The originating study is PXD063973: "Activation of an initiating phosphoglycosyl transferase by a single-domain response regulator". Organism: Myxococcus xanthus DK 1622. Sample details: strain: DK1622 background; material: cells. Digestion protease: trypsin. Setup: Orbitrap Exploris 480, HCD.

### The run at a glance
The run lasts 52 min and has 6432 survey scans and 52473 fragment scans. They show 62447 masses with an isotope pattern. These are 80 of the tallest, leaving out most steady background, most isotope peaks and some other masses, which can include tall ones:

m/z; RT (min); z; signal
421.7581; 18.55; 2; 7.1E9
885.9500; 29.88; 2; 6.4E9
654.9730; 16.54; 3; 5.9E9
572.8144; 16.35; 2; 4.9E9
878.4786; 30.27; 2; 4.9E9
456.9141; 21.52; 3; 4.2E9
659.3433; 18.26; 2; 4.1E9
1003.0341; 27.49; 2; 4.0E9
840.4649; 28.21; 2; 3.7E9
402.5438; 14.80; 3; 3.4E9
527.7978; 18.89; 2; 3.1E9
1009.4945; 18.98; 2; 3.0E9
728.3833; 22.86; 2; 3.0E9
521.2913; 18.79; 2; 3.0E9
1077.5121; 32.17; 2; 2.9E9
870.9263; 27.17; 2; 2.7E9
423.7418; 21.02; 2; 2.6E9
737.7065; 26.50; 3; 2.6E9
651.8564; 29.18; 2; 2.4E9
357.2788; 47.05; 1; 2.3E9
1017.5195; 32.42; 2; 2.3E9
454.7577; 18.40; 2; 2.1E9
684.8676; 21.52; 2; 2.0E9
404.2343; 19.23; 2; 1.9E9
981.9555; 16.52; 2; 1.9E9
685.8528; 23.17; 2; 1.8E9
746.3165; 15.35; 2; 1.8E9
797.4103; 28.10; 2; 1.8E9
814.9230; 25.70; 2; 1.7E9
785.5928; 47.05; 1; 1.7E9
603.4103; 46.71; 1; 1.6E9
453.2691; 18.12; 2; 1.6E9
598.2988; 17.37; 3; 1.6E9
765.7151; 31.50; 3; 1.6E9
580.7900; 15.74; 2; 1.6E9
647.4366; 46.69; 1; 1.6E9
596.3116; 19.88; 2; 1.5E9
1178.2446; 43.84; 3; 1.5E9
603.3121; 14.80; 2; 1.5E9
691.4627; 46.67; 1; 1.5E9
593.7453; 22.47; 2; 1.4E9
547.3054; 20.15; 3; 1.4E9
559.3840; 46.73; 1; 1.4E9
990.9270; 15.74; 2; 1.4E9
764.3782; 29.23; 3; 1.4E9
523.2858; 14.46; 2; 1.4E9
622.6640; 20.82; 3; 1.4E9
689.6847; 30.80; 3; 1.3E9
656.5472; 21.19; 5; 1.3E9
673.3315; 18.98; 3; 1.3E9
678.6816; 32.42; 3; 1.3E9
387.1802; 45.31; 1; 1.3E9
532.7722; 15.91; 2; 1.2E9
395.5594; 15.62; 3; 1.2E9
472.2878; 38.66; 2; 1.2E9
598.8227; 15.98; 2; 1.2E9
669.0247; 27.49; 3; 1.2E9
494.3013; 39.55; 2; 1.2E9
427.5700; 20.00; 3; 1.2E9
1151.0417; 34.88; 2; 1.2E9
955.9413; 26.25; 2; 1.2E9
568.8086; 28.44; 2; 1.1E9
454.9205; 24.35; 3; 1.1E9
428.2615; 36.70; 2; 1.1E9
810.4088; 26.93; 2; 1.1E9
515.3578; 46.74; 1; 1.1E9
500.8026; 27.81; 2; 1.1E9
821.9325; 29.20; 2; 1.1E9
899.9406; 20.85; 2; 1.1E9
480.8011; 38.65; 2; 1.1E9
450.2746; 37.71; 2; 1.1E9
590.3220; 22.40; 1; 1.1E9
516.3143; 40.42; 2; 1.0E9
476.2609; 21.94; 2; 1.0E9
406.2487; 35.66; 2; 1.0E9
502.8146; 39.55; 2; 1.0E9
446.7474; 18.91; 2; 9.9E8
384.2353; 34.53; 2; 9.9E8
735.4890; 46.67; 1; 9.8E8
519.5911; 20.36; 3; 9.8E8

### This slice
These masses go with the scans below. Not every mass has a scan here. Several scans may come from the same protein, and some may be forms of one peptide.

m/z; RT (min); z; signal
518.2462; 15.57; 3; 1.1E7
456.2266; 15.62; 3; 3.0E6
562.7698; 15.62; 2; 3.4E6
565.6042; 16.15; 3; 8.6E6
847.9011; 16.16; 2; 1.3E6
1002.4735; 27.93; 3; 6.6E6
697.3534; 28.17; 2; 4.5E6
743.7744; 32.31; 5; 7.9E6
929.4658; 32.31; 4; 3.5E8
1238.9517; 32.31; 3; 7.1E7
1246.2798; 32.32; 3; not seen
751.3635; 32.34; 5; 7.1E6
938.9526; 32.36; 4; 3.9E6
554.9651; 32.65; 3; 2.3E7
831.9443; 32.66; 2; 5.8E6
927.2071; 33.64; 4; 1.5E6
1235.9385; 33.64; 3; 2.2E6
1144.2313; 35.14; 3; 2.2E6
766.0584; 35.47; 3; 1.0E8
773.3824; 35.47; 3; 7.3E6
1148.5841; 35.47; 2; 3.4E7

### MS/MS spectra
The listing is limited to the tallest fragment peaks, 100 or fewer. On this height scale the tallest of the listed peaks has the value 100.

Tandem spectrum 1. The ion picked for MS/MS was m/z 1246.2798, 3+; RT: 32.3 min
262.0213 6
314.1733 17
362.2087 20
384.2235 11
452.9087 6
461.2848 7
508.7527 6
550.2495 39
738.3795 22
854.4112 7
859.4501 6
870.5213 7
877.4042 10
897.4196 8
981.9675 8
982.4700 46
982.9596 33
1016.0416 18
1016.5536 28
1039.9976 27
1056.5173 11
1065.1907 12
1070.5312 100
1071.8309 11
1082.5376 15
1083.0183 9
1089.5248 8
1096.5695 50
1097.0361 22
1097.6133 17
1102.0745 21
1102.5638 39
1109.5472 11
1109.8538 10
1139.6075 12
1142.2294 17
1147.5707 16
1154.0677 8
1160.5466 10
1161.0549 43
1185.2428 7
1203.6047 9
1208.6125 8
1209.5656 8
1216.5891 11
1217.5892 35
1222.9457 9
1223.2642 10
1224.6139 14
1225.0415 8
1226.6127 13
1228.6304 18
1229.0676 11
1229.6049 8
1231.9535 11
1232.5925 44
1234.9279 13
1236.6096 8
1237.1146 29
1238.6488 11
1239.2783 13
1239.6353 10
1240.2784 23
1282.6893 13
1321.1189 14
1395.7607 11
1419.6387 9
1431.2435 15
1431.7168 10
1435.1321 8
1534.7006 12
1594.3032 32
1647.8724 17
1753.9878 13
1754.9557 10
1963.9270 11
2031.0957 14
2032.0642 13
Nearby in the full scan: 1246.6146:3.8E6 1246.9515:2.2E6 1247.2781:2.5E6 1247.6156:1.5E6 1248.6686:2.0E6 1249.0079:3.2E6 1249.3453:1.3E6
Best candidate: AIEVDPTEAEAHRDAALC(+57.02)QLELGEPEAAAQLLQR, carrying a sodium ion in place of a proton (+21.982 Da) at an undetermined site (40%)
Explained peaks: 314.1733 [b3], 550.2495 [b5], 870.5213 [y8], 877.4042 [b8], 897.4196 [b17-H2O²⁺], 1082.5376 [y20-NH3²⁺], 1139.6075 [y21-H2O²⁺], 1208.6125 [y11-NH3], 1226.6127 [y22²⁺], 1240.2784 [prec-H2O³⁺], 1282.6893 [y12], 1321.1189 [b24²⁺], 1395.7607 [y13], 1594.3032 [y29²⁺]

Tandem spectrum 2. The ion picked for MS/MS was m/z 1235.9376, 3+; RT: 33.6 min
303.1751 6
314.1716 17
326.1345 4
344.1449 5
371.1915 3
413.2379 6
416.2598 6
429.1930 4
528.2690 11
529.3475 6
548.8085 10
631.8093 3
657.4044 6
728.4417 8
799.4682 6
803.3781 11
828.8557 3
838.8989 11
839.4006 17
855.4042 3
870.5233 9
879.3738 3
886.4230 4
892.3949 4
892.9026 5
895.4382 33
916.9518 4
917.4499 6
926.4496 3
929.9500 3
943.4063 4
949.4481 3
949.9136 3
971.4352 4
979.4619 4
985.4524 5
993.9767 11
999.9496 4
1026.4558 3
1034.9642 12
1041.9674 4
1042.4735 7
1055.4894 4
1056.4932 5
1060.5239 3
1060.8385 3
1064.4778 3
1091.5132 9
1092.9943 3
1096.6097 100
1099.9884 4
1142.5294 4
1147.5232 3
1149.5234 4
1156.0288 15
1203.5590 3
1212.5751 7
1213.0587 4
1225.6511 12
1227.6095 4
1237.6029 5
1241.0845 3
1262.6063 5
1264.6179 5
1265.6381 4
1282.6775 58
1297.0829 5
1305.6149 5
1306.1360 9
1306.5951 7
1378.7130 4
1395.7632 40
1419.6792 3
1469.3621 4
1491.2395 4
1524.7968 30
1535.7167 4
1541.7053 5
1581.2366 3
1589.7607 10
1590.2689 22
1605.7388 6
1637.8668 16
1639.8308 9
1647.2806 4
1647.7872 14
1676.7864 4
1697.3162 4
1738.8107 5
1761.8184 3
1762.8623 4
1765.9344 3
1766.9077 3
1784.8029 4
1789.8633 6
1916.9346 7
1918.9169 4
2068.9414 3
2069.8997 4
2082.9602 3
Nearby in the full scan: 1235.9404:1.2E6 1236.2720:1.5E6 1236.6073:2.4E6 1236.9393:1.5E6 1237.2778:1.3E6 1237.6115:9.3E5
Best candidate: AIEVDPTEAEAHRDAALC(+47.98)QLELGEPEAAAQLLQR (90%)
Explained peaks: 303.1751 [y2], 314.1716 [b3], 326.1345 [int. EVD-H2O], 344.1449 [int. EVD], 371.1915 [int. QLE], 413.2379 [b4], 416.2598 [y3], 528.2690 [b5], 529.3475 [y4], 548.8085 [y10²⁺], 657.4044 [y5], 728.4417 [y6], 799.4682 [y7], 803.3781 [b15²⁺], 838.8989 [b16²⁺], 839.4006 [b16²⁺ isotope], 855.4042 [b8], 870.5233 [y8], 886.4230 [b17-H2O²⁺], 895.4382 [b17²⁺], 926.4496 [b9], 1026.4558 [b19-NH3²⁺], 1034.9642 [b19²⁺], 1055.4894 [b10], 1056.4932 [b10 isotope], 1091.5132 [b20²⁺], 1096.6097 [y10], 1147.5232 [b21-NH3²⁺], 1156.0288 [b21²⁺], 1203.5590 [b22-H2O²⁺], 1212.5751 [b22²⁺], 1225.6511 [y11], 1241.0845 [b23²⁺], 1265.6381 [y12-NH3], 1282.6775 [y12], 1297.0829 [b24-NH3²⁺], 1305.6149 [b24²⁺], 1378.7130 [y13-NH3], 1395.7632 [y13], 1419.6792 [b13], 1524.7968 [y14], 1581.2366 [y29-NH3²⁺], 1589.7607 [y29²⁺], 1590.2689 [y29²⁺ isotope], 1605.7388 [b15], 1637.8668 [y15], 1647.2806 [y30²⁺], 1647.7872 [y30²⁺ isotope], 1676.7864 [b16], 1765.9344 [y16], 1789.8633 [b17], 1916.9346 [y17], 2068.9414 [b19]

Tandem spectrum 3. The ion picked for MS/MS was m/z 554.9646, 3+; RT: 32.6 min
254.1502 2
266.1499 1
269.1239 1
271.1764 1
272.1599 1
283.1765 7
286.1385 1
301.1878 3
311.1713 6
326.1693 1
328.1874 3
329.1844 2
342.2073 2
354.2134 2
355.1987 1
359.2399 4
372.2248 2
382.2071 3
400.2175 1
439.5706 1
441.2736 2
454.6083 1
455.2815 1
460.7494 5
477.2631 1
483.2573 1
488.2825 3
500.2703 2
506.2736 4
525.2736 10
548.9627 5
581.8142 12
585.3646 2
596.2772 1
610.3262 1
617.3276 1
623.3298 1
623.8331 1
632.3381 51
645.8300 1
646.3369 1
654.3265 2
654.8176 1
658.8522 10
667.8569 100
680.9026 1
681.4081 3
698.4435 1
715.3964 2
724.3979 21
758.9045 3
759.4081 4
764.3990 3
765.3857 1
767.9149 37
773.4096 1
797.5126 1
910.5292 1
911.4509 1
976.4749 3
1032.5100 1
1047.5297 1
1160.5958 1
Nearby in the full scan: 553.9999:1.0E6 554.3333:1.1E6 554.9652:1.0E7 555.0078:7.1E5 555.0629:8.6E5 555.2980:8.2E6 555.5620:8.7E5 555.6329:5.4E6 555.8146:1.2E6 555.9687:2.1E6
Best candidate: GASLATLERFEEALR (99%)
Explained peaks: 254.1502 [int. ASL-H2O], 271.1764 [y2-NH3], 272.1599 [int. ASL], 301.1878 [a4], 311.1713 [b4-H2O], 329.1844 [b4], 359.2399 [y3], 372.2248 [a5], 382.2071 [b5-H2O], 400.2175 [b5], 460.7494 [y7²⁺], 483.2573 [b6-H2O], 488.2825 [y4], 525.2736 [y8²⁺], 548.9627 [prec-H2O³⁺], 581.8142 [y9²⁺], 617.3276 [y5], 623.3298 [y10-H2O²⁺], 623.8331 [y10-H2O²⁺ isotope], 632.3381 [y10²⁺], 658.8522 [y11-H2O²⁺], 667.8569 [y11²⁺], 715.3964 [y12-H2O²⁺], 724.3979 [y12²⁺], 758.9045 [y13-H2O²⁺], 759.4081 [y13-NH3²⁺], 764.3990 [y6], 767.9149 [y13²⁺], 1032.5100 [y8-NH3]

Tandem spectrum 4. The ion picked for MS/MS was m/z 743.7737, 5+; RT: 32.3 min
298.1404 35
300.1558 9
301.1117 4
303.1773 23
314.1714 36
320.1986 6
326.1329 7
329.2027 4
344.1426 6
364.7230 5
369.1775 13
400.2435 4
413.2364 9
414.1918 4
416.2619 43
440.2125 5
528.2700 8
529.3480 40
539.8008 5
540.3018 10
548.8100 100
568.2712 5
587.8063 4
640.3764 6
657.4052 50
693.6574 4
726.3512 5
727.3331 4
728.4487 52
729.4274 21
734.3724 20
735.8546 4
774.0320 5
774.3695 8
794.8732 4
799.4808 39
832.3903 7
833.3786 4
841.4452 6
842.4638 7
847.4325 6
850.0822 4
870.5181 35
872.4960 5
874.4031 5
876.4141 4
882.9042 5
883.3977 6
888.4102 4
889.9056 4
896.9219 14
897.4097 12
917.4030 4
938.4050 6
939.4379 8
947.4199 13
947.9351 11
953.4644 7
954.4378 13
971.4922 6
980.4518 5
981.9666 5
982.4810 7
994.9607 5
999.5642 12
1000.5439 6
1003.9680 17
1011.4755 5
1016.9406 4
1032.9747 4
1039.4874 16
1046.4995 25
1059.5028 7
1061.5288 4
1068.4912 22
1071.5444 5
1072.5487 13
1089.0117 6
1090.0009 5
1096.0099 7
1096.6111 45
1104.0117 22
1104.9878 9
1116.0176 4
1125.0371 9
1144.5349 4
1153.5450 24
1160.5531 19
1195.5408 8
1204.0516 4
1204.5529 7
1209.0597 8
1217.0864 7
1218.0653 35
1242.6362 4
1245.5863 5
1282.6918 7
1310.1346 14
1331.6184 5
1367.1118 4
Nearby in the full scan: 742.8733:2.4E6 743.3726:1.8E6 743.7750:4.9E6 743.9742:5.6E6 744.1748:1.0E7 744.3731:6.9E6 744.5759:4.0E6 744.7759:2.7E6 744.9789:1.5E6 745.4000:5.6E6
Compared with scan 2, this peptide measures about 9.04 Da heavier. The peaks in common include scan 2's y4, y5, y6, y7, y8, y10, y10²⁺ and y12. Moved by the same mass, divided by the ion's charge: that scan's b19²⁺ to 1039.4874, b20²⁺ to 1096.0099, b21²⁺ to 1160.5531, b22²⁺ to 1217.0864, b23²⁺ to 1245.5863.
Best candidate: AIEVDPTEAEAHRDAALC(+57.02)QLELGEPEAAAQLLQR (99%)
Explained peaks: 298.1404 [int. PEA], 300.1558 [int. ELG], 303.1773 [y2], 314.1714 [b3], 329.2027 [y5²⁺], 364.7230 [y6²⁺], 369.1775 [int. PEAA], 400.2435 [y7²⁺], 413.2364 [b4], 416.2619 [y3], 440.2125 [int. PEAAA], 528.2700 [b5], 529.3480 [y4], 539.8008 [y10-H2O²⁺], 540.3018 [y10-NH3²⁺], 548.8100 [y10²⁺], 568.2712 [int. PEAAAQ], 640.3764 [y5-NH3], 657.4052 [y5], 728.4487 [y6], 774.0320 [b21³⁺], 774.3695 [b21³⁺ isotope], 794.8732 [b15-NH3²⁺], 799.4808 [y7], 870.5181 [y8], 999.5642 [y9], 1039.4874 [b19²⁺], 1096.0099 [b20²⁺], 1096.6111 [y10], 1160.5531 [b21²⁺], 1217.0864 [b22²⁺], 1245.5863 [b23²⁺], 1282.6918 [y12], 1310.1346 [b24²⁺]

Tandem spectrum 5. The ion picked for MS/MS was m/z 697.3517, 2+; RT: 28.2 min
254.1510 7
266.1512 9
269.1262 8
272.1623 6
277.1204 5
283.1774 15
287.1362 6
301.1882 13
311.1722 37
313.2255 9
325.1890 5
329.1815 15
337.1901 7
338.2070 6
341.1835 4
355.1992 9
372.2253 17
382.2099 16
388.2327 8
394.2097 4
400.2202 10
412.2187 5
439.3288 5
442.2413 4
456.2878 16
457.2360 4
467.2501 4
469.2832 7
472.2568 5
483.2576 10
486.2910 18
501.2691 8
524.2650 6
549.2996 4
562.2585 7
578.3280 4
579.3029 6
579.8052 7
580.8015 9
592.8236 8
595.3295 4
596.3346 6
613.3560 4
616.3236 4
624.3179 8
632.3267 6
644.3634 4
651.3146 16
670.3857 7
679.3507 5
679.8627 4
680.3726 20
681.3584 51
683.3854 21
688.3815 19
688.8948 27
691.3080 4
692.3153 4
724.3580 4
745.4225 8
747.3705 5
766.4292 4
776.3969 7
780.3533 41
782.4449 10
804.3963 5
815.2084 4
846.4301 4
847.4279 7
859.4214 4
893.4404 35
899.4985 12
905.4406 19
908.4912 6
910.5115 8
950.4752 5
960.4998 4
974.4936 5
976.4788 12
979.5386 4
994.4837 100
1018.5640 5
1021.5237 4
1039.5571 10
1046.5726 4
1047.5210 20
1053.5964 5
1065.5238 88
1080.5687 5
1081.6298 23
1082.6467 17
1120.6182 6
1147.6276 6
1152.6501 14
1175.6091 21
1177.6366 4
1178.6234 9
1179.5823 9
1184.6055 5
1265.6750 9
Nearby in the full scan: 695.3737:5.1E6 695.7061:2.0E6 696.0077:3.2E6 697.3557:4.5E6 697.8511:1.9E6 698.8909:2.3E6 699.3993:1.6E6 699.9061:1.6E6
Best candidate: GASLATLERFEEA (99%)
Explained peaks: 254.1510 [int. ASL-H2O], 272.1623 [int. ASL], 277.1204 [int. FE], 301.1882 [a4], 311.1722 [b4-H2O], 329.1815 [b4], 372.2253 [a5], 382.2099 [b5-H2O], 400.2202 [b5], 483.2576 [b6-H2O], 501.2691 [b6], 524.2650 [y9-H2O²⁺], 579.3029 [b11-H2O²⁺], 579.8052 [b11-H2O²⁺ isotope], 580.8015 [y10-H2O²⁺], 596.3346 [b7-H2O], 624.3179 [y11-H2O²⁺], 651.3146 [y5], 780.3533 [y6], 893.4404 [y7], 899.4985 [b9], 976.4788 [y8-H2O], 994.4837 [y8], 1046.5726 [b10], 1047.5210 [y9-H2O], 1065.5238 [y9], 1175.6091 [b11], 1178.6234 [y10]

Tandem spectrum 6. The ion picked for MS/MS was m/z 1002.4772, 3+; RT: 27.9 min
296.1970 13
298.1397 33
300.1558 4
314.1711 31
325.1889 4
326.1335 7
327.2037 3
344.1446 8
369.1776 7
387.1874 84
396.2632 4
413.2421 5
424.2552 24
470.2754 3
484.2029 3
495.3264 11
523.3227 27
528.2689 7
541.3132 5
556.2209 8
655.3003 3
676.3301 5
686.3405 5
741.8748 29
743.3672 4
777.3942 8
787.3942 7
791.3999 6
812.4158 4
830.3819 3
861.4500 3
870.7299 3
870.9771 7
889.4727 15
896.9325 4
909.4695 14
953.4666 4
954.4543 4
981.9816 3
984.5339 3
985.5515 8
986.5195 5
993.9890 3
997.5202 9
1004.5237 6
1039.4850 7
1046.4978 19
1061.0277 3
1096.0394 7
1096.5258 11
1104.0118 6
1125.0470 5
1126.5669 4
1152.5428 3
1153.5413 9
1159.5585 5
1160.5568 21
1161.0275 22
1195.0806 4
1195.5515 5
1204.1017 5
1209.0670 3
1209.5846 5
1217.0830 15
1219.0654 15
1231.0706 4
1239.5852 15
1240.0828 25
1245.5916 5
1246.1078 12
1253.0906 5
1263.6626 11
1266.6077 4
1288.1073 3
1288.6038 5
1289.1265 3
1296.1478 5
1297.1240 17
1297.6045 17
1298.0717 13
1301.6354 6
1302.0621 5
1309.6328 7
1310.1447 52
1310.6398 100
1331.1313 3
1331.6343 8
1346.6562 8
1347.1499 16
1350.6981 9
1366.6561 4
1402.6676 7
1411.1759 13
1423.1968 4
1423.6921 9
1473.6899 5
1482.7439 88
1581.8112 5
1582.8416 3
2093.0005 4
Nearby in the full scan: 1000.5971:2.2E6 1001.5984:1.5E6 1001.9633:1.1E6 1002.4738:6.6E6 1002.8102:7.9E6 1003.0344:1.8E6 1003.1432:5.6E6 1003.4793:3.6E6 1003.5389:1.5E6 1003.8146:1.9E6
Against scan 4, this peptide measures about 709.42 Da lighter. Shared peaks include that scan's b3, b4, b5, b19²⁺, b21²⁺, b22²⁺, b23²⁺ and b24²⁺. Moved by the same mass: that scan's y10 to 387.1874 (y4 here).
Best candidate: AIEVDPTEAEAHRDAALC(+57.02)QLELGEPEAA (90%)
Explained peaks: 298.1397 [int. PEA], 300.1558 [int. ELG], 314.1711 [b3], 344.1446 [int. EVD], 369.1776 [y4-H2O], 387.1874 [y4], 413.2421 [b4], 528.2689 [b5], 686.3405 [y7], 830.3819 [b16-NH3²⁺], 1039.4850 [b19²⁺], 1096.0394 [b20²⁺], 1160.5568 [b21²⁺], 1217.0830 [b22²⁺], 1231.0706 [y23-NH3²⁺], 1239.5852 [y23²⁺], 1240.0828 [y23²⁺ isotope], 1245.5916 [b23²⁺], 1288.1073 [y24-H2O²⁺], 1288.6038 [y24-NH3²⁺], 1297.1240 [y24²⁺], 1301.6354 [b24-NH3²⁺], 1310.1447 [b24²⁺], 1310.6398 [b24²⁺ isotope], 1346.6562 [y25²⁺], 1347.1499 [y25²⁺ isotope], 1402.6676 [b13-NH3], 1411.1759 [y26²⁺], 1423.1968 [b26²⁺], 1423.6921 [b26²⁺ isotope]

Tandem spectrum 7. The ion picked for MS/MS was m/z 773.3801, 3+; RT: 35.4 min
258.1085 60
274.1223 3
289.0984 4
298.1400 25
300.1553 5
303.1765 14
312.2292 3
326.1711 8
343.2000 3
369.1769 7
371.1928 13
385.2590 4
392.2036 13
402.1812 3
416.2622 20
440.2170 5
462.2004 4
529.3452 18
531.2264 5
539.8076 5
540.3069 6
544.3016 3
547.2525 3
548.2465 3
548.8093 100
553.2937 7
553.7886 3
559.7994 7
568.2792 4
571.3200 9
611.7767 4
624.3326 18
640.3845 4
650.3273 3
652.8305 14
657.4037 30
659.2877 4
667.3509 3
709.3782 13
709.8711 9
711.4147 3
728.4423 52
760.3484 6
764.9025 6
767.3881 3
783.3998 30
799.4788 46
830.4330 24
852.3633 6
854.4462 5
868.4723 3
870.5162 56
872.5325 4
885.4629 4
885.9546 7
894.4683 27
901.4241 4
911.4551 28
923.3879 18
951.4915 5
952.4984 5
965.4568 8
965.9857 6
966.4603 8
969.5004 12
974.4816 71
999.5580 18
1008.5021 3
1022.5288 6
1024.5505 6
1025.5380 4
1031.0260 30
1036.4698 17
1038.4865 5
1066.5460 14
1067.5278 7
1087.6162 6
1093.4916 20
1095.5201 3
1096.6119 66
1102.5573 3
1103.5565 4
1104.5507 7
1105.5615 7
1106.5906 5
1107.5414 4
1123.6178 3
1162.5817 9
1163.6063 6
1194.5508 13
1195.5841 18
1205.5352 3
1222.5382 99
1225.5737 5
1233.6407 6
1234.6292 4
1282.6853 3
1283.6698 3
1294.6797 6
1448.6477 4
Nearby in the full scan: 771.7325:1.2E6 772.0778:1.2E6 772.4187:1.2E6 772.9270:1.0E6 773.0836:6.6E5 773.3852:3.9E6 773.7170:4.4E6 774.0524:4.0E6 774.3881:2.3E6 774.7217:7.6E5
Relative to scan 4, the neutral mass is about 1396.71 Da lighter. Shared peaks include that scan's y5, y6, y7, y8, y9, y10, y10²⁺ and y12.
Best candidate: DAALC(+57.02)QLELGEPEAAAQLLQR with a sodium ion in place of a proton (+21.982 Da) (unlocalised) (90%)
Explained peaks: 258.1085 [b3], 274.1223 [int. LC(+57.02)], 289.0984 [int. C(+57.02)Q], 298.1400 [int. PEA], 300.1553 [int. LGE], 303.1765 [y2], 343.2000 [a4], 369.1769 [int. PEAA], 371.1928 [b4], 402.1812 [int. LC(+57.02)Q], 416.2622 [y3], 440.2170 [int. PEAAA], 529.3452 [y4], 531.2264 [b5], 539.8076 [y10-H2O²⁺], 540.3069 [y10-H2O²⁺ isotope], 548.8093 [y10²⁺], 640.3845 [y5-NH3], 657.4037 [y5], 659.2877 [b6], 711.4147 [y6-NH3], 728.4423 [y6], 767.3881 [prec-H2O³⁺], 799.4788 [y7], 830.4330 [y15²⁺], 870.5162 [y8], 885.4629 [y16-H2O²⁺], 885.9546 [y16-NH3²⁺], 894.4683 [y16²⁺], 923.3879 [b8], 974.4816 [y17²⁺], 999.5580 [y9], 1031.0260 [y18²⁺], 1036.4698 [b9], 1066.5460 [y19²⁺], 1093.4916 [b10], 1096.6119 [y10], 1194.5508 [a11], 1222.5382 [b11], 1282.6853 [y12]

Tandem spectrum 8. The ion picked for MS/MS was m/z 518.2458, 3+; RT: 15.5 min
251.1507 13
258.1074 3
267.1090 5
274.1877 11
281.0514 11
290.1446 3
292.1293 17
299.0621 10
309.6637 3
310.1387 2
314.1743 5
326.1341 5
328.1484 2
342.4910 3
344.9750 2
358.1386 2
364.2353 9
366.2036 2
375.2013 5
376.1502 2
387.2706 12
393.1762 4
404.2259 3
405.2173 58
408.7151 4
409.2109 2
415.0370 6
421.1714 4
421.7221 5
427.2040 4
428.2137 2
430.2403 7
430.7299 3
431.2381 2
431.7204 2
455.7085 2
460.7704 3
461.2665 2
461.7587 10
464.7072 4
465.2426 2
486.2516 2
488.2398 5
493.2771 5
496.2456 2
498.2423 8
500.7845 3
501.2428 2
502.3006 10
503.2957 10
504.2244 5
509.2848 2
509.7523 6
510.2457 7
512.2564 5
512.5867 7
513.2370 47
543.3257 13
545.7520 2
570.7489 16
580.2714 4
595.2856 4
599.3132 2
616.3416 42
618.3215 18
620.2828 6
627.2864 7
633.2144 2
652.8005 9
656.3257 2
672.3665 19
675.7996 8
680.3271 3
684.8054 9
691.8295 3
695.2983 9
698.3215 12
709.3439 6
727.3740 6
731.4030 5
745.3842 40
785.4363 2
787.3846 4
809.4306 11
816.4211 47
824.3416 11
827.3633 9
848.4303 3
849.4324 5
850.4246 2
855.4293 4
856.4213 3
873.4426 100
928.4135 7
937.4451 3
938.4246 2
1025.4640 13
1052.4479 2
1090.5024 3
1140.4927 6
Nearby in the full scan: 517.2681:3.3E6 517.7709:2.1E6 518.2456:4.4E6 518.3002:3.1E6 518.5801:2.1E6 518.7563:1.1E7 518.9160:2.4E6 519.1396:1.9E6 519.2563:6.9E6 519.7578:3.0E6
Best candidate: AIEVDPTEAEAHRD (99%)
Explained peaks: 290.1446 [y2], 310.1387 [int. PTE-H2O], 314.1743 [b3], 328.1484 [int. PTE], 427.2040 [y3], 455.7085 [y8-H2O²⁺], 464.7072 [y8²⁺], 498.2423 [y4], 513.2370 [y9²⁺], 570.7489 [y10²⁺], 620.2828 [y11²⁺], 627.2864 [y5], 675.7996 [y12-H2O²⁺], 684.8054 [y12²⁺], 698.3215 [y6], 827.3633 [y7], 928.4135 [y8], 1025.4640 [y9], 1140.4927 [y10]

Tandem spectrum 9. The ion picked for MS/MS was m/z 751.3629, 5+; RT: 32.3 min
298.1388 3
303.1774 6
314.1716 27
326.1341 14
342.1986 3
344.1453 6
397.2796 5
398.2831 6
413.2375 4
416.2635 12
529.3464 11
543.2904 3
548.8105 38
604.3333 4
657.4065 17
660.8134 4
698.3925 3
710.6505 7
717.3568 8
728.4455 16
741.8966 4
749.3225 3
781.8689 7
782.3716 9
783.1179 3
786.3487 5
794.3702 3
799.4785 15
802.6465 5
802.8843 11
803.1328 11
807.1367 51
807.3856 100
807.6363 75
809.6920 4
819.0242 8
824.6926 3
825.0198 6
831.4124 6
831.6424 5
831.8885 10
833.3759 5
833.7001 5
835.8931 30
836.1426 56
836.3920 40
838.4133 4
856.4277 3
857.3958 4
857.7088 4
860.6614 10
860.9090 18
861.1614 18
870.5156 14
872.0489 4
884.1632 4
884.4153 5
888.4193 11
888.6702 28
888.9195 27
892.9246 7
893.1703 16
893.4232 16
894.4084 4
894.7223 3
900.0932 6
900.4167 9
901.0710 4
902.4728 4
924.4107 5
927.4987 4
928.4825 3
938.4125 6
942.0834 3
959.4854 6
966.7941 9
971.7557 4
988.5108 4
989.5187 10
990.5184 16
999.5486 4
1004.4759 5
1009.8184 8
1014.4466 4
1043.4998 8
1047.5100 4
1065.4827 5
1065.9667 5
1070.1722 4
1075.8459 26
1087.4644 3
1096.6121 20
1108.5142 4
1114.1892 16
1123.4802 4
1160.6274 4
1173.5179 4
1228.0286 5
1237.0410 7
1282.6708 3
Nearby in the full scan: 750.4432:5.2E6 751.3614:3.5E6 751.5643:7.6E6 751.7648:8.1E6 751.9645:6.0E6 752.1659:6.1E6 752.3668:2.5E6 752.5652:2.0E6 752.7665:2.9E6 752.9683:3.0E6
Compared with scan 4, the neutral mass is about 37.95 Da heavier. The peaks in common include scan 4's y4, y5, y6, y7, y8, y9, y10 and y10²⁺.
Best candidate: AIEVDPTEAEAHRDAALC(+57.02)QLELGEPEAAAQLLQR, carrying a calcium ion in place of two protons (+37.947 Da) at an undetermined site (90%)
Explained peaks: 298.1388 [int. PEA], 303.1774 [y2], 314.1716 [b3], 326.1341 [int. EVD-H2O], 344.1453 [int. EVD], 413.2375 [b4], 416.2635 [y3], 529.3464 [y4], 548.8105 [y10²⁺], 657.4065 [y5], 660.8134 [y12²⁺], 717.3568 [y13²⁺], 728.4455 [y6], 781.8689 [y14²⁺], 782.3716 [y14²⁺ isotope], 794.3702 [b15-H2O²⁺], 799.4785 [y7], 838.4133 [y15²⁺], 870.5156 [y8], 900.0932 [y24³⁺], 966.7941 [y26³⁺], 999.5486 [y9], 1009.8184 [y27³⁺], 1043.4998 [y28³⁺], 1075.8459 [y29³⁺], 1096.6121 [y10], 1108.5142 [b11-H2O], 1114.1892 [y30³⁺]

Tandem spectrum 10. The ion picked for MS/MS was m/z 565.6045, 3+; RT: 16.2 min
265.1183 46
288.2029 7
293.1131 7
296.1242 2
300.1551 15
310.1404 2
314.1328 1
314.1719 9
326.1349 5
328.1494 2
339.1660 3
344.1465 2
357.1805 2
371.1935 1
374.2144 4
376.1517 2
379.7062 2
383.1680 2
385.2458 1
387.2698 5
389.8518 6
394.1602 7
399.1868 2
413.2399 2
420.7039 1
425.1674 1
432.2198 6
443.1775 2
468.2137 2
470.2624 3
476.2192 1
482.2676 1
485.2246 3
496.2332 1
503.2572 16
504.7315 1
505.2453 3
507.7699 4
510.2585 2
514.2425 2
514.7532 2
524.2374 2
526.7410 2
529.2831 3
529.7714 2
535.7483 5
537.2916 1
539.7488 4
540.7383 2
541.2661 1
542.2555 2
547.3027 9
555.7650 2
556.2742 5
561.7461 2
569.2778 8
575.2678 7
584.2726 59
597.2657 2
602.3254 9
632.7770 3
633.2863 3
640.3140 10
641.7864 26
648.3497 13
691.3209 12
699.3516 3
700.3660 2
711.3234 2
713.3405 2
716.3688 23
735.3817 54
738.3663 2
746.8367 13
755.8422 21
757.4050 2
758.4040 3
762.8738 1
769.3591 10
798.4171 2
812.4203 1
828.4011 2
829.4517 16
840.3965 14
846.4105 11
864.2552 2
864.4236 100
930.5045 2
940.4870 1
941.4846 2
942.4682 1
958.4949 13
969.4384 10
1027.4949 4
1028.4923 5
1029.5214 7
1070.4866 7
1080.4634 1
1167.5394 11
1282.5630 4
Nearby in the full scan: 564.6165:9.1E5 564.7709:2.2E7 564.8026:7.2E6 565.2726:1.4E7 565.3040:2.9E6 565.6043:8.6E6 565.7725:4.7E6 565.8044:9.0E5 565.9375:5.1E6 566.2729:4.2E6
Compared with scan 8, the neutral mass is about 142.08 Da heavier. Shared peaks include that scan's b3. Moved by the same mass: that scan's y2 to 432.2198 (y4 here), y3 to 569.2778 (y5 here), y4 to 640.3140 (y6 here), y5 to 769.3591 (y7 here), y6 to 840.3965 (y8 here).
Best candidate: AIEVDPTEAEAHRDAA (99%)
Explained peaks: 296.1242 [int. DPT-H2O], 310.1404 [int. PTE-H2O], 314.1328 [int. DPT], 314.1719 [b3], 326.1349 [int. EVD-H2O], 328.1494 [int. PTE], 344.1465 [int. EVD], 385.2458 [a4], 399.1868 [int. PTEA], 413.2399 [b4], 420.7039 [y8²⁺], 432.2198 [y4], 443.1775 [int. DPTE], 476.2192 [y9-H2O²⁺], 485.2246 [y9²⁺], 510.2585 [b5-H2O], 526.7410 [y10-H2O²⁺], 535.7483 [y10²⁺], 569.2778 [y5], 575.2678 [y11-H2O²⁺], 584.2726 [y11²⁺], 632.7770 [y12-H2O²⁺], 640.3140 [y6], 641.7864 [y12²⁺], 691.3209 [y13²⁺], 746.8367 [y14-H2O²⁺], 755.8422 [y14²⁺], 769.3591 [y7], 840.3965 [y8], 969.4384 [y9], 1070.4866 [y10], 1167.5394 [y11], 1282.5630 [y12]

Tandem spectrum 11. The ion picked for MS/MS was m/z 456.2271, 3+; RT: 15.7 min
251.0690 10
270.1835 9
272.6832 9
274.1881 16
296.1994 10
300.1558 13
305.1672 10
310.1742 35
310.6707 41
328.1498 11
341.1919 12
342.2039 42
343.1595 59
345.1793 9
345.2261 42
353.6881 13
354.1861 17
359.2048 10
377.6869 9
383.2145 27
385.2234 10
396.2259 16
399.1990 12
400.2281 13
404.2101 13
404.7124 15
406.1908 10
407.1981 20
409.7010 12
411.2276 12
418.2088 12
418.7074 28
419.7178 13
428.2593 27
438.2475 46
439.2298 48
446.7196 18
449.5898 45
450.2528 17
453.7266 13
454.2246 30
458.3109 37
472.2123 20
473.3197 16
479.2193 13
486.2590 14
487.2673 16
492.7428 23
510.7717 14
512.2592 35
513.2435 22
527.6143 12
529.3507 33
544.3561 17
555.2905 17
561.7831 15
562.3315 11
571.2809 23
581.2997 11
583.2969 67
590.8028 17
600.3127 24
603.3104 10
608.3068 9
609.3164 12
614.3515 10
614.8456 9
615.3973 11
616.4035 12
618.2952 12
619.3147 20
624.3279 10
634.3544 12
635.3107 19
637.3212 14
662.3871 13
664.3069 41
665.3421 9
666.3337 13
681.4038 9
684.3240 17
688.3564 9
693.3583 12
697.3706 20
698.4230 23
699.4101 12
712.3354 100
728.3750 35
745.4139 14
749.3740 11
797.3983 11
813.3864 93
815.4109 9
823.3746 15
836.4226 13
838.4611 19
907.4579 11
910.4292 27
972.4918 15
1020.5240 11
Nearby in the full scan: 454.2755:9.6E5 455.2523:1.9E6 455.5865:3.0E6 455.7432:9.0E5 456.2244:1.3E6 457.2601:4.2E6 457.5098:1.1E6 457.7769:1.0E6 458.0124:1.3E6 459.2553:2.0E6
Best candidate: IEVDPTEAEAHR (99%)
Explained peaks: 328.1498 [int. PTE], 342.2039 [b3], 383.2145 [y3], 407.1981 [y7²⁺], 446.7196 [y8-H2O²⁺], 512.2592 [y4], 513.2435 [y9²⁺], 583.2969 [y5], 618.2952 [y11-H2O²⁺], 637.3212 [b6-H2O], 712.3354 [y6], 813.3864 [y7], 910.4292 [y8]

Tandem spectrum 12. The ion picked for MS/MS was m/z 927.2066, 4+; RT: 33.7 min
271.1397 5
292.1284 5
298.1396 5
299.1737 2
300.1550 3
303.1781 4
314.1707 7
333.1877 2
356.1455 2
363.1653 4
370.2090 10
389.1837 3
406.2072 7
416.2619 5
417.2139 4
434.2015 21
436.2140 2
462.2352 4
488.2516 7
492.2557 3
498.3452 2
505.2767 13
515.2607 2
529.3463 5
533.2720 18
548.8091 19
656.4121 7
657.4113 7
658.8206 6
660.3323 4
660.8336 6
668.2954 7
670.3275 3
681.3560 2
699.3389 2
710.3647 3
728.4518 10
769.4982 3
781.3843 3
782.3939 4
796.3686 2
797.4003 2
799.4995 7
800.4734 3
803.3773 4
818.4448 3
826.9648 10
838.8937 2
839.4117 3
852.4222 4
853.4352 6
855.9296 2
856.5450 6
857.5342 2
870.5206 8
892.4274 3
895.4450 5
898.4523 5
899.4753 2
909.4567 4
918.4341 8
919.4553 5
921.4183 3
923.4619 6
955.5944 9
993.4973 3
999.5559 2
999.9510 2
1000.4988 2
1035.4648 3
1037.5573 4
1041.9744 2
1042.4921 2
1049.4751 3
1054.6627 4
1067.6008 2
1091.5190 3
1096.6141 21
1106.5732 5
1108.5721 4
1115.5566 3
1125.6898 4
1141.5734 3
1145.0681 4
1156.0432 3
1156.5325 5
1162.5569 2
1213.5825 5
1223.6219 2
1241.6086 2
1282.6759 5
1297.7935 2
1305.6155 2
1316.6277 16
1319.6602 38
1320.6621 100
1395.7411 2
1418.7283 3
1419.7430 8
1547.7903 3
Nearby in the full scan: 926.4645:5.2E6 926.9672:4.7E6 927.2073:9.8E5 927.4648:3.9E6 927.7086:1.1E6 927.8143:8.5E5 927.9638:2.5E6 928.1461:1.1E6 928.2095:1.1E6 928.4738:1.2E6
Best candidate: AIEVDPTEAEAHRDAALC(+47.98)QLELGEPEAAAQLLQR (35%)
Explained peaks: 303.1781 [y2], 314.1707 [b3], 416.2619 [y3], 529.3463 [y4], 548.8091 [y10²⁺], 657.4113 [y5], 728.4518 [y6], 803.3773 [b15²⁺], 838.8937 [b16²⁺], 870.5206 [y8], 895.4450 [b17²⁺], 999.5559 [y9], 1091.5190 [b20²⁺], 1096.6141 [y10], 1156.0432 [b21²⁺], 1213.5825 [y22-NH3²⁺], 1282.6759 [y12], 1305.6155 [b24²⁺], 1395.7411 [y13]

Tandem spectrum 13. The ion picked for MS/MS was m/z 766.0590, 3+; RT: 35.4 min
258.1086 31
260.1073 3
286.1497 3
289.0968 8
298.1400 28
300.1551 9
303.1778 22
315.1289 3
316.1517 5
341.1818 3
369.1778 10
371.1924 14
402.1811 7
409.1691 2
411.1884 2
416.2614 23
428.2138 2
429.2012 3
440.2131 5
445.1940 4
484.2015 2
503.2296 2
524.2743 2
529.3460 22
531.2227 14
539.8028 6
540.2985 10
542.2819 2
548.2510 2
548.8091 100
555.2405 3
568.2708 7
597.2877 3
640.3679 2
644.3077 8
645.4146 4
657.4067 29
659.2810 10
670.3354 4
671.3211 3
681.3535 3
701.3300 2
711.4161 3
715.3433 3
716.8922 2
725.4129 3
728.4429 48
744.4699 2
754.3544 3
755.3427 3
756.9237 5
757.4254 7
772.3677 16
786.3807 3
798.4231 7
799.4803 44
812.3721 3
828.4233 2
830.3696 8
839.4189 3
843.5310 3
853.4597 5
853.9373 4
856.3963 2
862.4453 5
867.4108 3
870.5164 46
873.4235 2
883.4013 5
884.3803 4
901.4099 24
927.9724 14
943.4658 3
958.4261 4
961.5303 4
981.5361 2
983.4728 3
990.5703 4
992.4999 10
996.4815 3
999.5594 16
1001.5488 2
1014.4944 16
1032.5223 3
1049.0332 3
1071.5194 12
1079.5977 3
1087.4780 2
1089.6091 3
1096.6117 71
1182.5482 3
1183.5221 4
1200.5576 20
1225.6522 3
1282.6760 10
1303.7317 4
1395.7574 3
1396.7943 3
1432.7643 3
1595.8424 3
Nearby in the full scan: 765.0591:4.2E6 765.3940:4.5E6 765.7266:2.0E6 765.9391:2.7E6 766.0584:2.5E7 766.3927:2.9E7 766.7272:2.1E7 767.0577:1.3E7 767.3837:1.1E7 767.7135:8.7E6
Against scan 7, this peptide measures about 21.96 Da lighter. Shared peaks include that scan's y5, y6, y7, y8, y9, y10, y10²⁺ and y12. Moved by the same mass: scan 7's b8 to 901.4099, b9 to 1014.4944, b10 to 1071.5194, b11 to 1200.5576.
Best candidate: DAALC(+57.02)QLELGEPEAAAQLLQR (99%)
Explained peaks: 258.1086 [b3], 286.1497 [y2-NH3], 289.0968 [int. C(+57.02)Q], 298.1400 [int. PEA], 300.1551 [int. ELG], 303.1778 [y2], 369.1778 [int. PEAA], 371.1924 [b4], 402.1811 [int. LC(+57.02)Q], 416.2614 [y3], 429.2012 [int. ELGE], 440.2131 [int. PEAAA], 503.2296 [a5], 529.3460 [y4], 531.2227 [b5], 539.8028 [y10-H2O²⁺], 540.2985 [y10-NH3²⁺], 548.8091 [y10²⁺], 568.2708 [int. PEAAAQ], 657.4067 [y5], 659.2810 [b6], 711.4161 [y6-NH3], 728.4429 [y6], 754.3544 [b7-H2O], 755.3427 [b7-NH3], 772.3677 [b7], 799.4803 [y7], 870.5164 [y8], 883.4013 [b8-H2O], 884.3803 [b8-NH3], 901.4099 [b8], 996.4815 [b9-H2O], 999.5594 [y9], 1014.4944 [b9], 1071.5194 [b10], 1096.6117 [y10], 1182.5482 [b11-H2O], 1183.5221 [b11-NH3], 1200.5576 [b11], 1225.6522 [y11], 1282.6760 [y12], 1395.7574 [y13]
Probable second peptide in the scan: SDLEMQYETLQEELMALKK/3 at m/z 767.04, with 316.1517 [b3], 445.1940 [b4], 1303.7317 [y11], 1432.7643 [y12], 1595.8424 [y13]

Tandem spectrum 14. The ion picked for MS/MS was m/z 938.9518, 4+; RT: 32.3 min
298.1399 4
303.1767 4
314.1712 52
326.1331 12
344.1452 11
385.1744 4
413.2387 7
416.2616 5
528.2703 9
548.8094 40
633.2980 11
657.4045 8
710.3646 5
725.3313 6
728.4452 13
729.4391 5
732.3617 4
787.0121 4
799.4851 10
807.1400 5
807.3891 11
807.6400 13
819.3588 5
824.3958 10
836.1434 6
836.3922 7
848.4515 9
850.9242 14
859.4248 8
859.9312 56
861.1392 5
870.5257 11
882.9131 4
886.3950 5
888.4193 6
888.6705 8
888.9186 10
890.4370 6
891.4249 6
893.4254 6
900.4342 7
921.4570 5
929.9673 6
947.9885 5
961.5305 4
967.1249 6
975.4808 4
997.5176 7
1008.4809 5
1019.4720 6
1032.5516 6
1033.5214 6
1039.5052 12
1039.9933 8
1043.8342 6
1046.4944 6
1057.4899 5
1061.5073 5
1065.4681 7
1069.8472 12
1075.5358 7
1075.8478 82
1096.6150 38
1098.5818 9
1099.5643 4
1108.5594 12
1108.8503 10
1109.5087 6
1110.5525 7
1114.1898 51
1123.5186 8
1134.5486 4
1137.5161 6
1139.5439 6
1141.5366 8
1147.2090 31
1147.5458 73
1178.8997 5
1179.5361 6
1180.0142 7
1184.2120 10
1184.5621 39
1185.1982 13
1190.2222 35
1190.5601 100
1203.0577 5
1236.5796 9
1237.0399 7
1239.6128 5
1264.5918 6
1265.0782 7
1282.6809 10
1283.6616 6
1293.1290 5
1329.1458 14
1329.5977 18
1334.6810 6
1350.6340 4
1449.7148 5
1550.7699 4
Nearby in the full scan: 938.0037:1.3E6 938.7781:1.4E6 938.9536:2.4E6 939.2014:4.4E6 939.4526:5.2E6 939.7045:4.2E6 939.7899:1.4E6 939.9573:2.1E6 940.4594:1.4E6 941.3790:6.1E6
Best candidate: AIEVDPTEAEAHRDAALC(+57.02)QLELGEPEAAAQLLQR plus a calcium ion in place of two protons (+37.947 Da), site not determined (40%)
Explained peaks: 298.1399 [int. PEA], 303.1767 [y2], 314.1712 [b3], 326.1331 [int. EVD-H2O], 344.1452 [int. EVD], 413.2387 [b4], 416.2616 [y3], 528.2703 [b5], 548.8094 [y10²⁺], 657.4045 [y5], 728.4452 [y6], 799.4851 [y7], 870.5257 [y8], 886.3950 [b24³⁺], 1075.8478 [y29³⁺], 1096.6150 [y10], 1114.1898 [y30³⁺], 1147.2090 [y31³⁺], 1147.5458 [y31³⁺ isotope], 1179.5361 [b21²⁺], 1190.2222 [y32³⁺], 1190.5601 [y32³⁺ isotope], 1236.5796 [y22-H2O²⁺], 1264.5918 [b23²⁺], 1282.6809 [y12], 1449.7148 [y26²⁺]

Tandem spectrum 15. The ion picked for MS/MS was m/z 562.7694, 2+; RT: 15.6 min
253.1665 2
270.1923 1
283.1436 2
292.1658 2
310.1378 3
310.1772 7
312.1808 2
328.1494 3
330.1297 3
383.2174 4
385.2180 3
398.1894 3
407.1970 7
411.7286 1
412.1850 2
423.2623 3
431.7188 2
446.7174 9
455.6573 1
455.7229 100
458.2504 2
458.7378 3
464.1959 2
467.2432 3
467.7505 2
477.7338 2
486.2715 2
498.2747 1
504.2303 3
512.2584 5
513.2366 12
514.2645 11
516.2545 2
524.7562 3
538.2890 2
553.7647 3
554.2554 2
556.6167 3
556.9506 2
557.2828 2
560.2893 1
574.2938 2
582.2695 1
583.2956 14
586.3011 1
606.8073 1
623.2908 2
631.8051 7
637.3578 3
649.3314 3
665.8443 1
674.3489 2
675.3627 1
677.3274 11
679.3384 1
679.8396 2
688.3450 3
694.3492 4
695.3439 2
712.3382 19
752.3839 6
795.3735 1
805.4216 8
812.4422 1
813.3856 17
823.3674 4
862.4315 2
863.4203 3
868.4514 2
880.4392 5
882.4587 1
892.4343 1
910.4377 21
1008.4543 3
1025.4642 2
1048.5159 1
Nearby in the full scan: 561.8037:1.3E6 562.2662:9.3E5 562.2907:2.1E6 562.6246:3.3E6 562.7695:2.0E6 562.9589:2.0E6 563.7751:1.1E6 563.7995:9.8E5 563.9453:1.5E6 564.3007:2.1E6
Compared with scan 11, this peptide measures about 242.14 Da lighter. The two peak together, so the shorter may have broken off the longer in the ion source. The peaks in common include that scan's y3, y4, y5, y6, y7, y7²⁺, y8 and y9²⁺.
Best candidate: VDPTEAEAHR (99%)
Explained peaks: 283.1436 [y5-H2O²⁺], 310.1378 [int. PTE-H2O], 312.1808 [y2], 328.1494 [int. PTE], 330.1297 [int. EAE], 383.2174 [y3], 398.1894 [y7-H2O²⁺], 407.1970 [y7²⁺], 446.7174 [y8-H2O²⁺], 455.7229 [y8²⁺], 504.2303 [y9-H2O²⁺], 512.2584 [y4], 513.2366 [y9²⁺], 553.7647 [prec-H2O²⁺], 554.2554 [prec-NH3²⁺], 583.2956 [y5], 712.3382 [y6], 795.3735 [y7-H2O], 813.3856 [y7], 892.4343 [y8-H2O], 910.4377 [y8], 1025.4642 [y9]

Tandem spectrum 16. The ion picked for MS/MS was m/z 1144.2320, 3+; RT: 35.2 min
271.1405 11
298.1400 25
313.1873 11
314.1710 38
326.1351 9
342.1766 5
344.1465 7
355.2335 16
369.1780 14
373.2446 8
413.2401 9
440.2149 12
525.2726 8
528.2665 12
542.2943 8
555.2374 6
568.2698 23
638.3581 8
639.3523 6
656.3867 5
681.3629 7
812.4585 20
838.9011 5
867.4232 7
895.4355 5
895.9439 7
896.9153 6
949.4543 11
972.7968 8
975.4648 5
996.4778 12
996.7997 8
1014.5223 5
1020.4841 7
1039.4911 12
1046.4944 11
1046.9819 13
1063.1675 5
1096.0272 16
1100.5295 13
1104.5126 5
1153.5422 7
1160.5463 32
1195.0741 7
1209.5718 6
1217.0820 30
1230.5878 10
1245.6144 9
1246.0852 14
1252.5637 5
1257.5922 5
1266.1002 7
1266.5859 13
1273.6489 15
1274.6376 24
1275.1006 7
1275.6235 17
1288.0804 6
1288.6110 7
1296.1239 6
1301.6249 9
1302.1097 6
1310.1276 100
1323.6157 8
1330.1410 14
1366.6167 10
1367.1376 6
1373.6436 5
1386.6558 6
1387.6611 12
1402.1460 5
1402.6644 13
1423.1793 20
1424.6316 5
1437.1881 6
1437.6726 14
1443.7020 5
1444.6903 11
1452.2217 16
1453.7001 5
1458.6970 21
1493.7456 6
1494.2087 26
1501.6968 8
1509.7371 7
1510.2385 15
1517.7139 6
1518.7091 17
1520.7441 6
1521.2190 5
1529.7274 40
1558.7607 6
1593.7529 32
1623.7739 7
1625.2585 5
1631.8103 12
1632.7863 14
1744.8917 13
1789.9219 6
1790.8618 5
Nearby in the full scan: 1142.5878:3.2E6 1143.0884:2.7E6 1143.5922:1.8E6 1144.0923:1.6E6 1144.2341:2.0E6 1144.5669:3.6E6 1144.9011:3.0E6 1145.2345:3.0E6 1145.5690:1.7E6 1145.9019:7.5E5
Compared with scan 4, the neutral mass is about 284.16 Da lighter. Recurring here: that scan's b3, b4, b5, b19²⁺, b20²⁺, b21²⁺, b22²⁺ and b24²⁺. Moved by the same mass: that scan's y5 to 373.2446 (y3 here), y10 to 812.4585 (y8 here).
Best candidate: AIEVDPTEAEAHRDAALC(+57.02)QLELGEPEAAAQLL (99%)
Explained peaks: 271.1405 [int. AAQ], 298.1400 [int. PEA], 313.1873 [int. AQL], 314.1710 [b3], 326.1351 [int. EVD-H2O], 342.1766 [int. AAAQ], 344.1465 [int. EVD], 355.2335 [y3-H2O], 369.1780 [int. PEAA], 373.2446 [y3], 413.2401 [b4], 440.2149 [int. PEAAA], 528.2665 [b5], 568.2698 [int. PEAAAQ], 812.4585 [y8], 838.9011 [b16²⁺], 895.4355 [b17²⁺], 895.9439 [b17²⁺ isotope], 975.4648 [b18²⁺], 1039.4911 [b19²⁺], 1096.0272 [b20²⁺], 1160.5463 [b21²⁺], 1217.0820 [b22²⁺], 1245.6144 [b23²⁺], 1301.6249 [b24-NH3²⁺], 1310.1276 [b24²⁺], 1402.6644 [b13-NH3], 1423.1793 [b26²⁺], 1443.7020 [y27-NH3²⁺], 1452.2217 [y27²⁺], 1458.6970 [b27²⁺], 1494.2087 [b28²⁺], 1509.7371 [y28²⁺], 1510.2385 [y28²⁺ isotope], 1517.7139 [b14-NH3], 1520.7441 [b29-H2O²⁺], 1521.2190 [b29-NH3²⁺], 1529.7274 [b29²⁺], 1593.7529 [b30²⁺], 1623.7739 [y30²⁺]

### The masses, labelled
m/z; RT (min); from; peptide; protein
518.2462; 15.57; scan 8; AIEVDPTEAEAHRD; Tetratricopeptide repeat protein (Q1D7F6)
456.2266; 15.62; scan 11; IEVDPTEAEAHR; Tetratricopeptide repeat protein (Q1D7F6)
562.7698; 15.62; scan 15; VDPTEAEAHR; Tetratricopeptide repeat protein (Q1D7F6)
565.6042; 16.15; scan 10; AIEVDPTEAEAHRDAA; Tetratricopeptide repeat protein (Q1D7F6)
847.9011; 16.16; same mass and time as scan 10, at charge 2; AIEVDPTEAEAHRDAA; Tetratricopeptide repeat protein (Q1D7F6)
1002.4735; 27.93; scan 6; AIEVDPTEAEAHRDAALC(+57.02)QLELGEPEAA; Tetratricopeptide repeat protein (Q1D7F6)
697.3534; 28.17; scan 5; GASLATLERFEEA; Tetratricopeptide repeat protein (Q1D7F6)
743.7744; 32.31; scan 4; AIEVDPTEAEAHRDAALC(+57.02)QLELGEPEAAAQLLQR; Tetratricopeptide repeat protein (Q1D7F6)
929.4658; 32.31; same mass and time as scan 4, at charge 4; AIEVDPTEAEAHRDAALC(+57.02)QLELGEPEAAAQLLQR; Tetratricopeptide repeat protein (Q1D7F6)
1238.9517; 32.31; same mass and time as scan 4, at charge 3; AIEVDPTEAEAHRDAALC(+57.02)QLELGEPEAAAQLLQR; Tetratricopeptide repeat protein (Q1D7F6)
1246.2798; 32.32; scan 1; AIEVDPTEAEAHRDAALC(+57.02)QLELGEPEAAAQLLQR, carrying a sodium ion in place of a proton (+21.982 Da) at an undetermined site (only a guess); Tetratricopeptide repeat protein (Q1D7F6), if the peptide is right
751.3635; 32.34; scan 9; AIEVDPTEAEAHRDAALC(+57.02)QLELGEPEAAAQLLQR + a calcium ion in place of two protons (+37.947 Da) (site open); Tetratricopeptide repeat protein (Q1D7F6)
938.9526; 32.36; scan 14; AIEVDPTEAEAHRDAALC(+57.02)QLELGEPEAAAQLLQR plus a calcium ion in place of two protons (+37.947 Da), site not determined (only a guess); Tetratricopeptide repeat protein (Q1D7F6), if the peptide is right
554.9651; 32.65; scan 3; GASLATLERFEEALR; Tetratricopeptide repeat protein (Q1D7F6)
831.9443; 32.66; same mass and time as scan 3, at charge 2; GASLATLERFEEALR; Tetratricopeptide repeat protein (Q1D7F6)
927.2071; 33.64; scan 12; AIEVDPTEAEAHRDAALC(+47.98)QLELGEPEAAAQLLQR (only a guess); Tetratricopeptide repeat protein (Q1D7F6), if the peptide is right
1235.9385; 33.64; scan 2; AIEVDPTEAEAHRDAALC(+47.98)QLELGEPEAAAQLLQR; Tetratricopeptide repeat protein (Q1D7F6)
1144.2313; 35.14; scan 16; AIEVDPTEAEAHRDAALC(+57.02)QLELGEPEAAAQLL; Tetratricopeptide repeat protein (Q1D7F6)
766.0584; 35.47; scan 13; DAALC(+57.02)QLELGEPEAAAQLLQR; Tetratricopeptide repeat protein (Q1D7F6)
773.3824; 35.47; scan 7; DAALC(+57.02)QLELGEPEAAAQLLQR + a sodium ion in place of a proton (+21.982 Da) (site open); Tetratricopeptide repeat protein (Q1D7F6)
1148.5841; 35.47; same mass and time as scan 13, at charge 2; DAALC(+57.02)QLELGEPEAAAQLLQR; Tetratricopeptide repeat protein (Q1D7F6)

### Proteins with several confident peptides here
- Scans 2, 3, 4, 5, 6, 7, 8, 9, 10, 11, 13, 15 and 16: 10 peptides of Tetratricopeptide repeat protein (MXAN_3218, Q1D7F6). These scans cover residues 46-60 and 65-98 of its 188 residues. Scans 1, 12 and 14 may belong here too.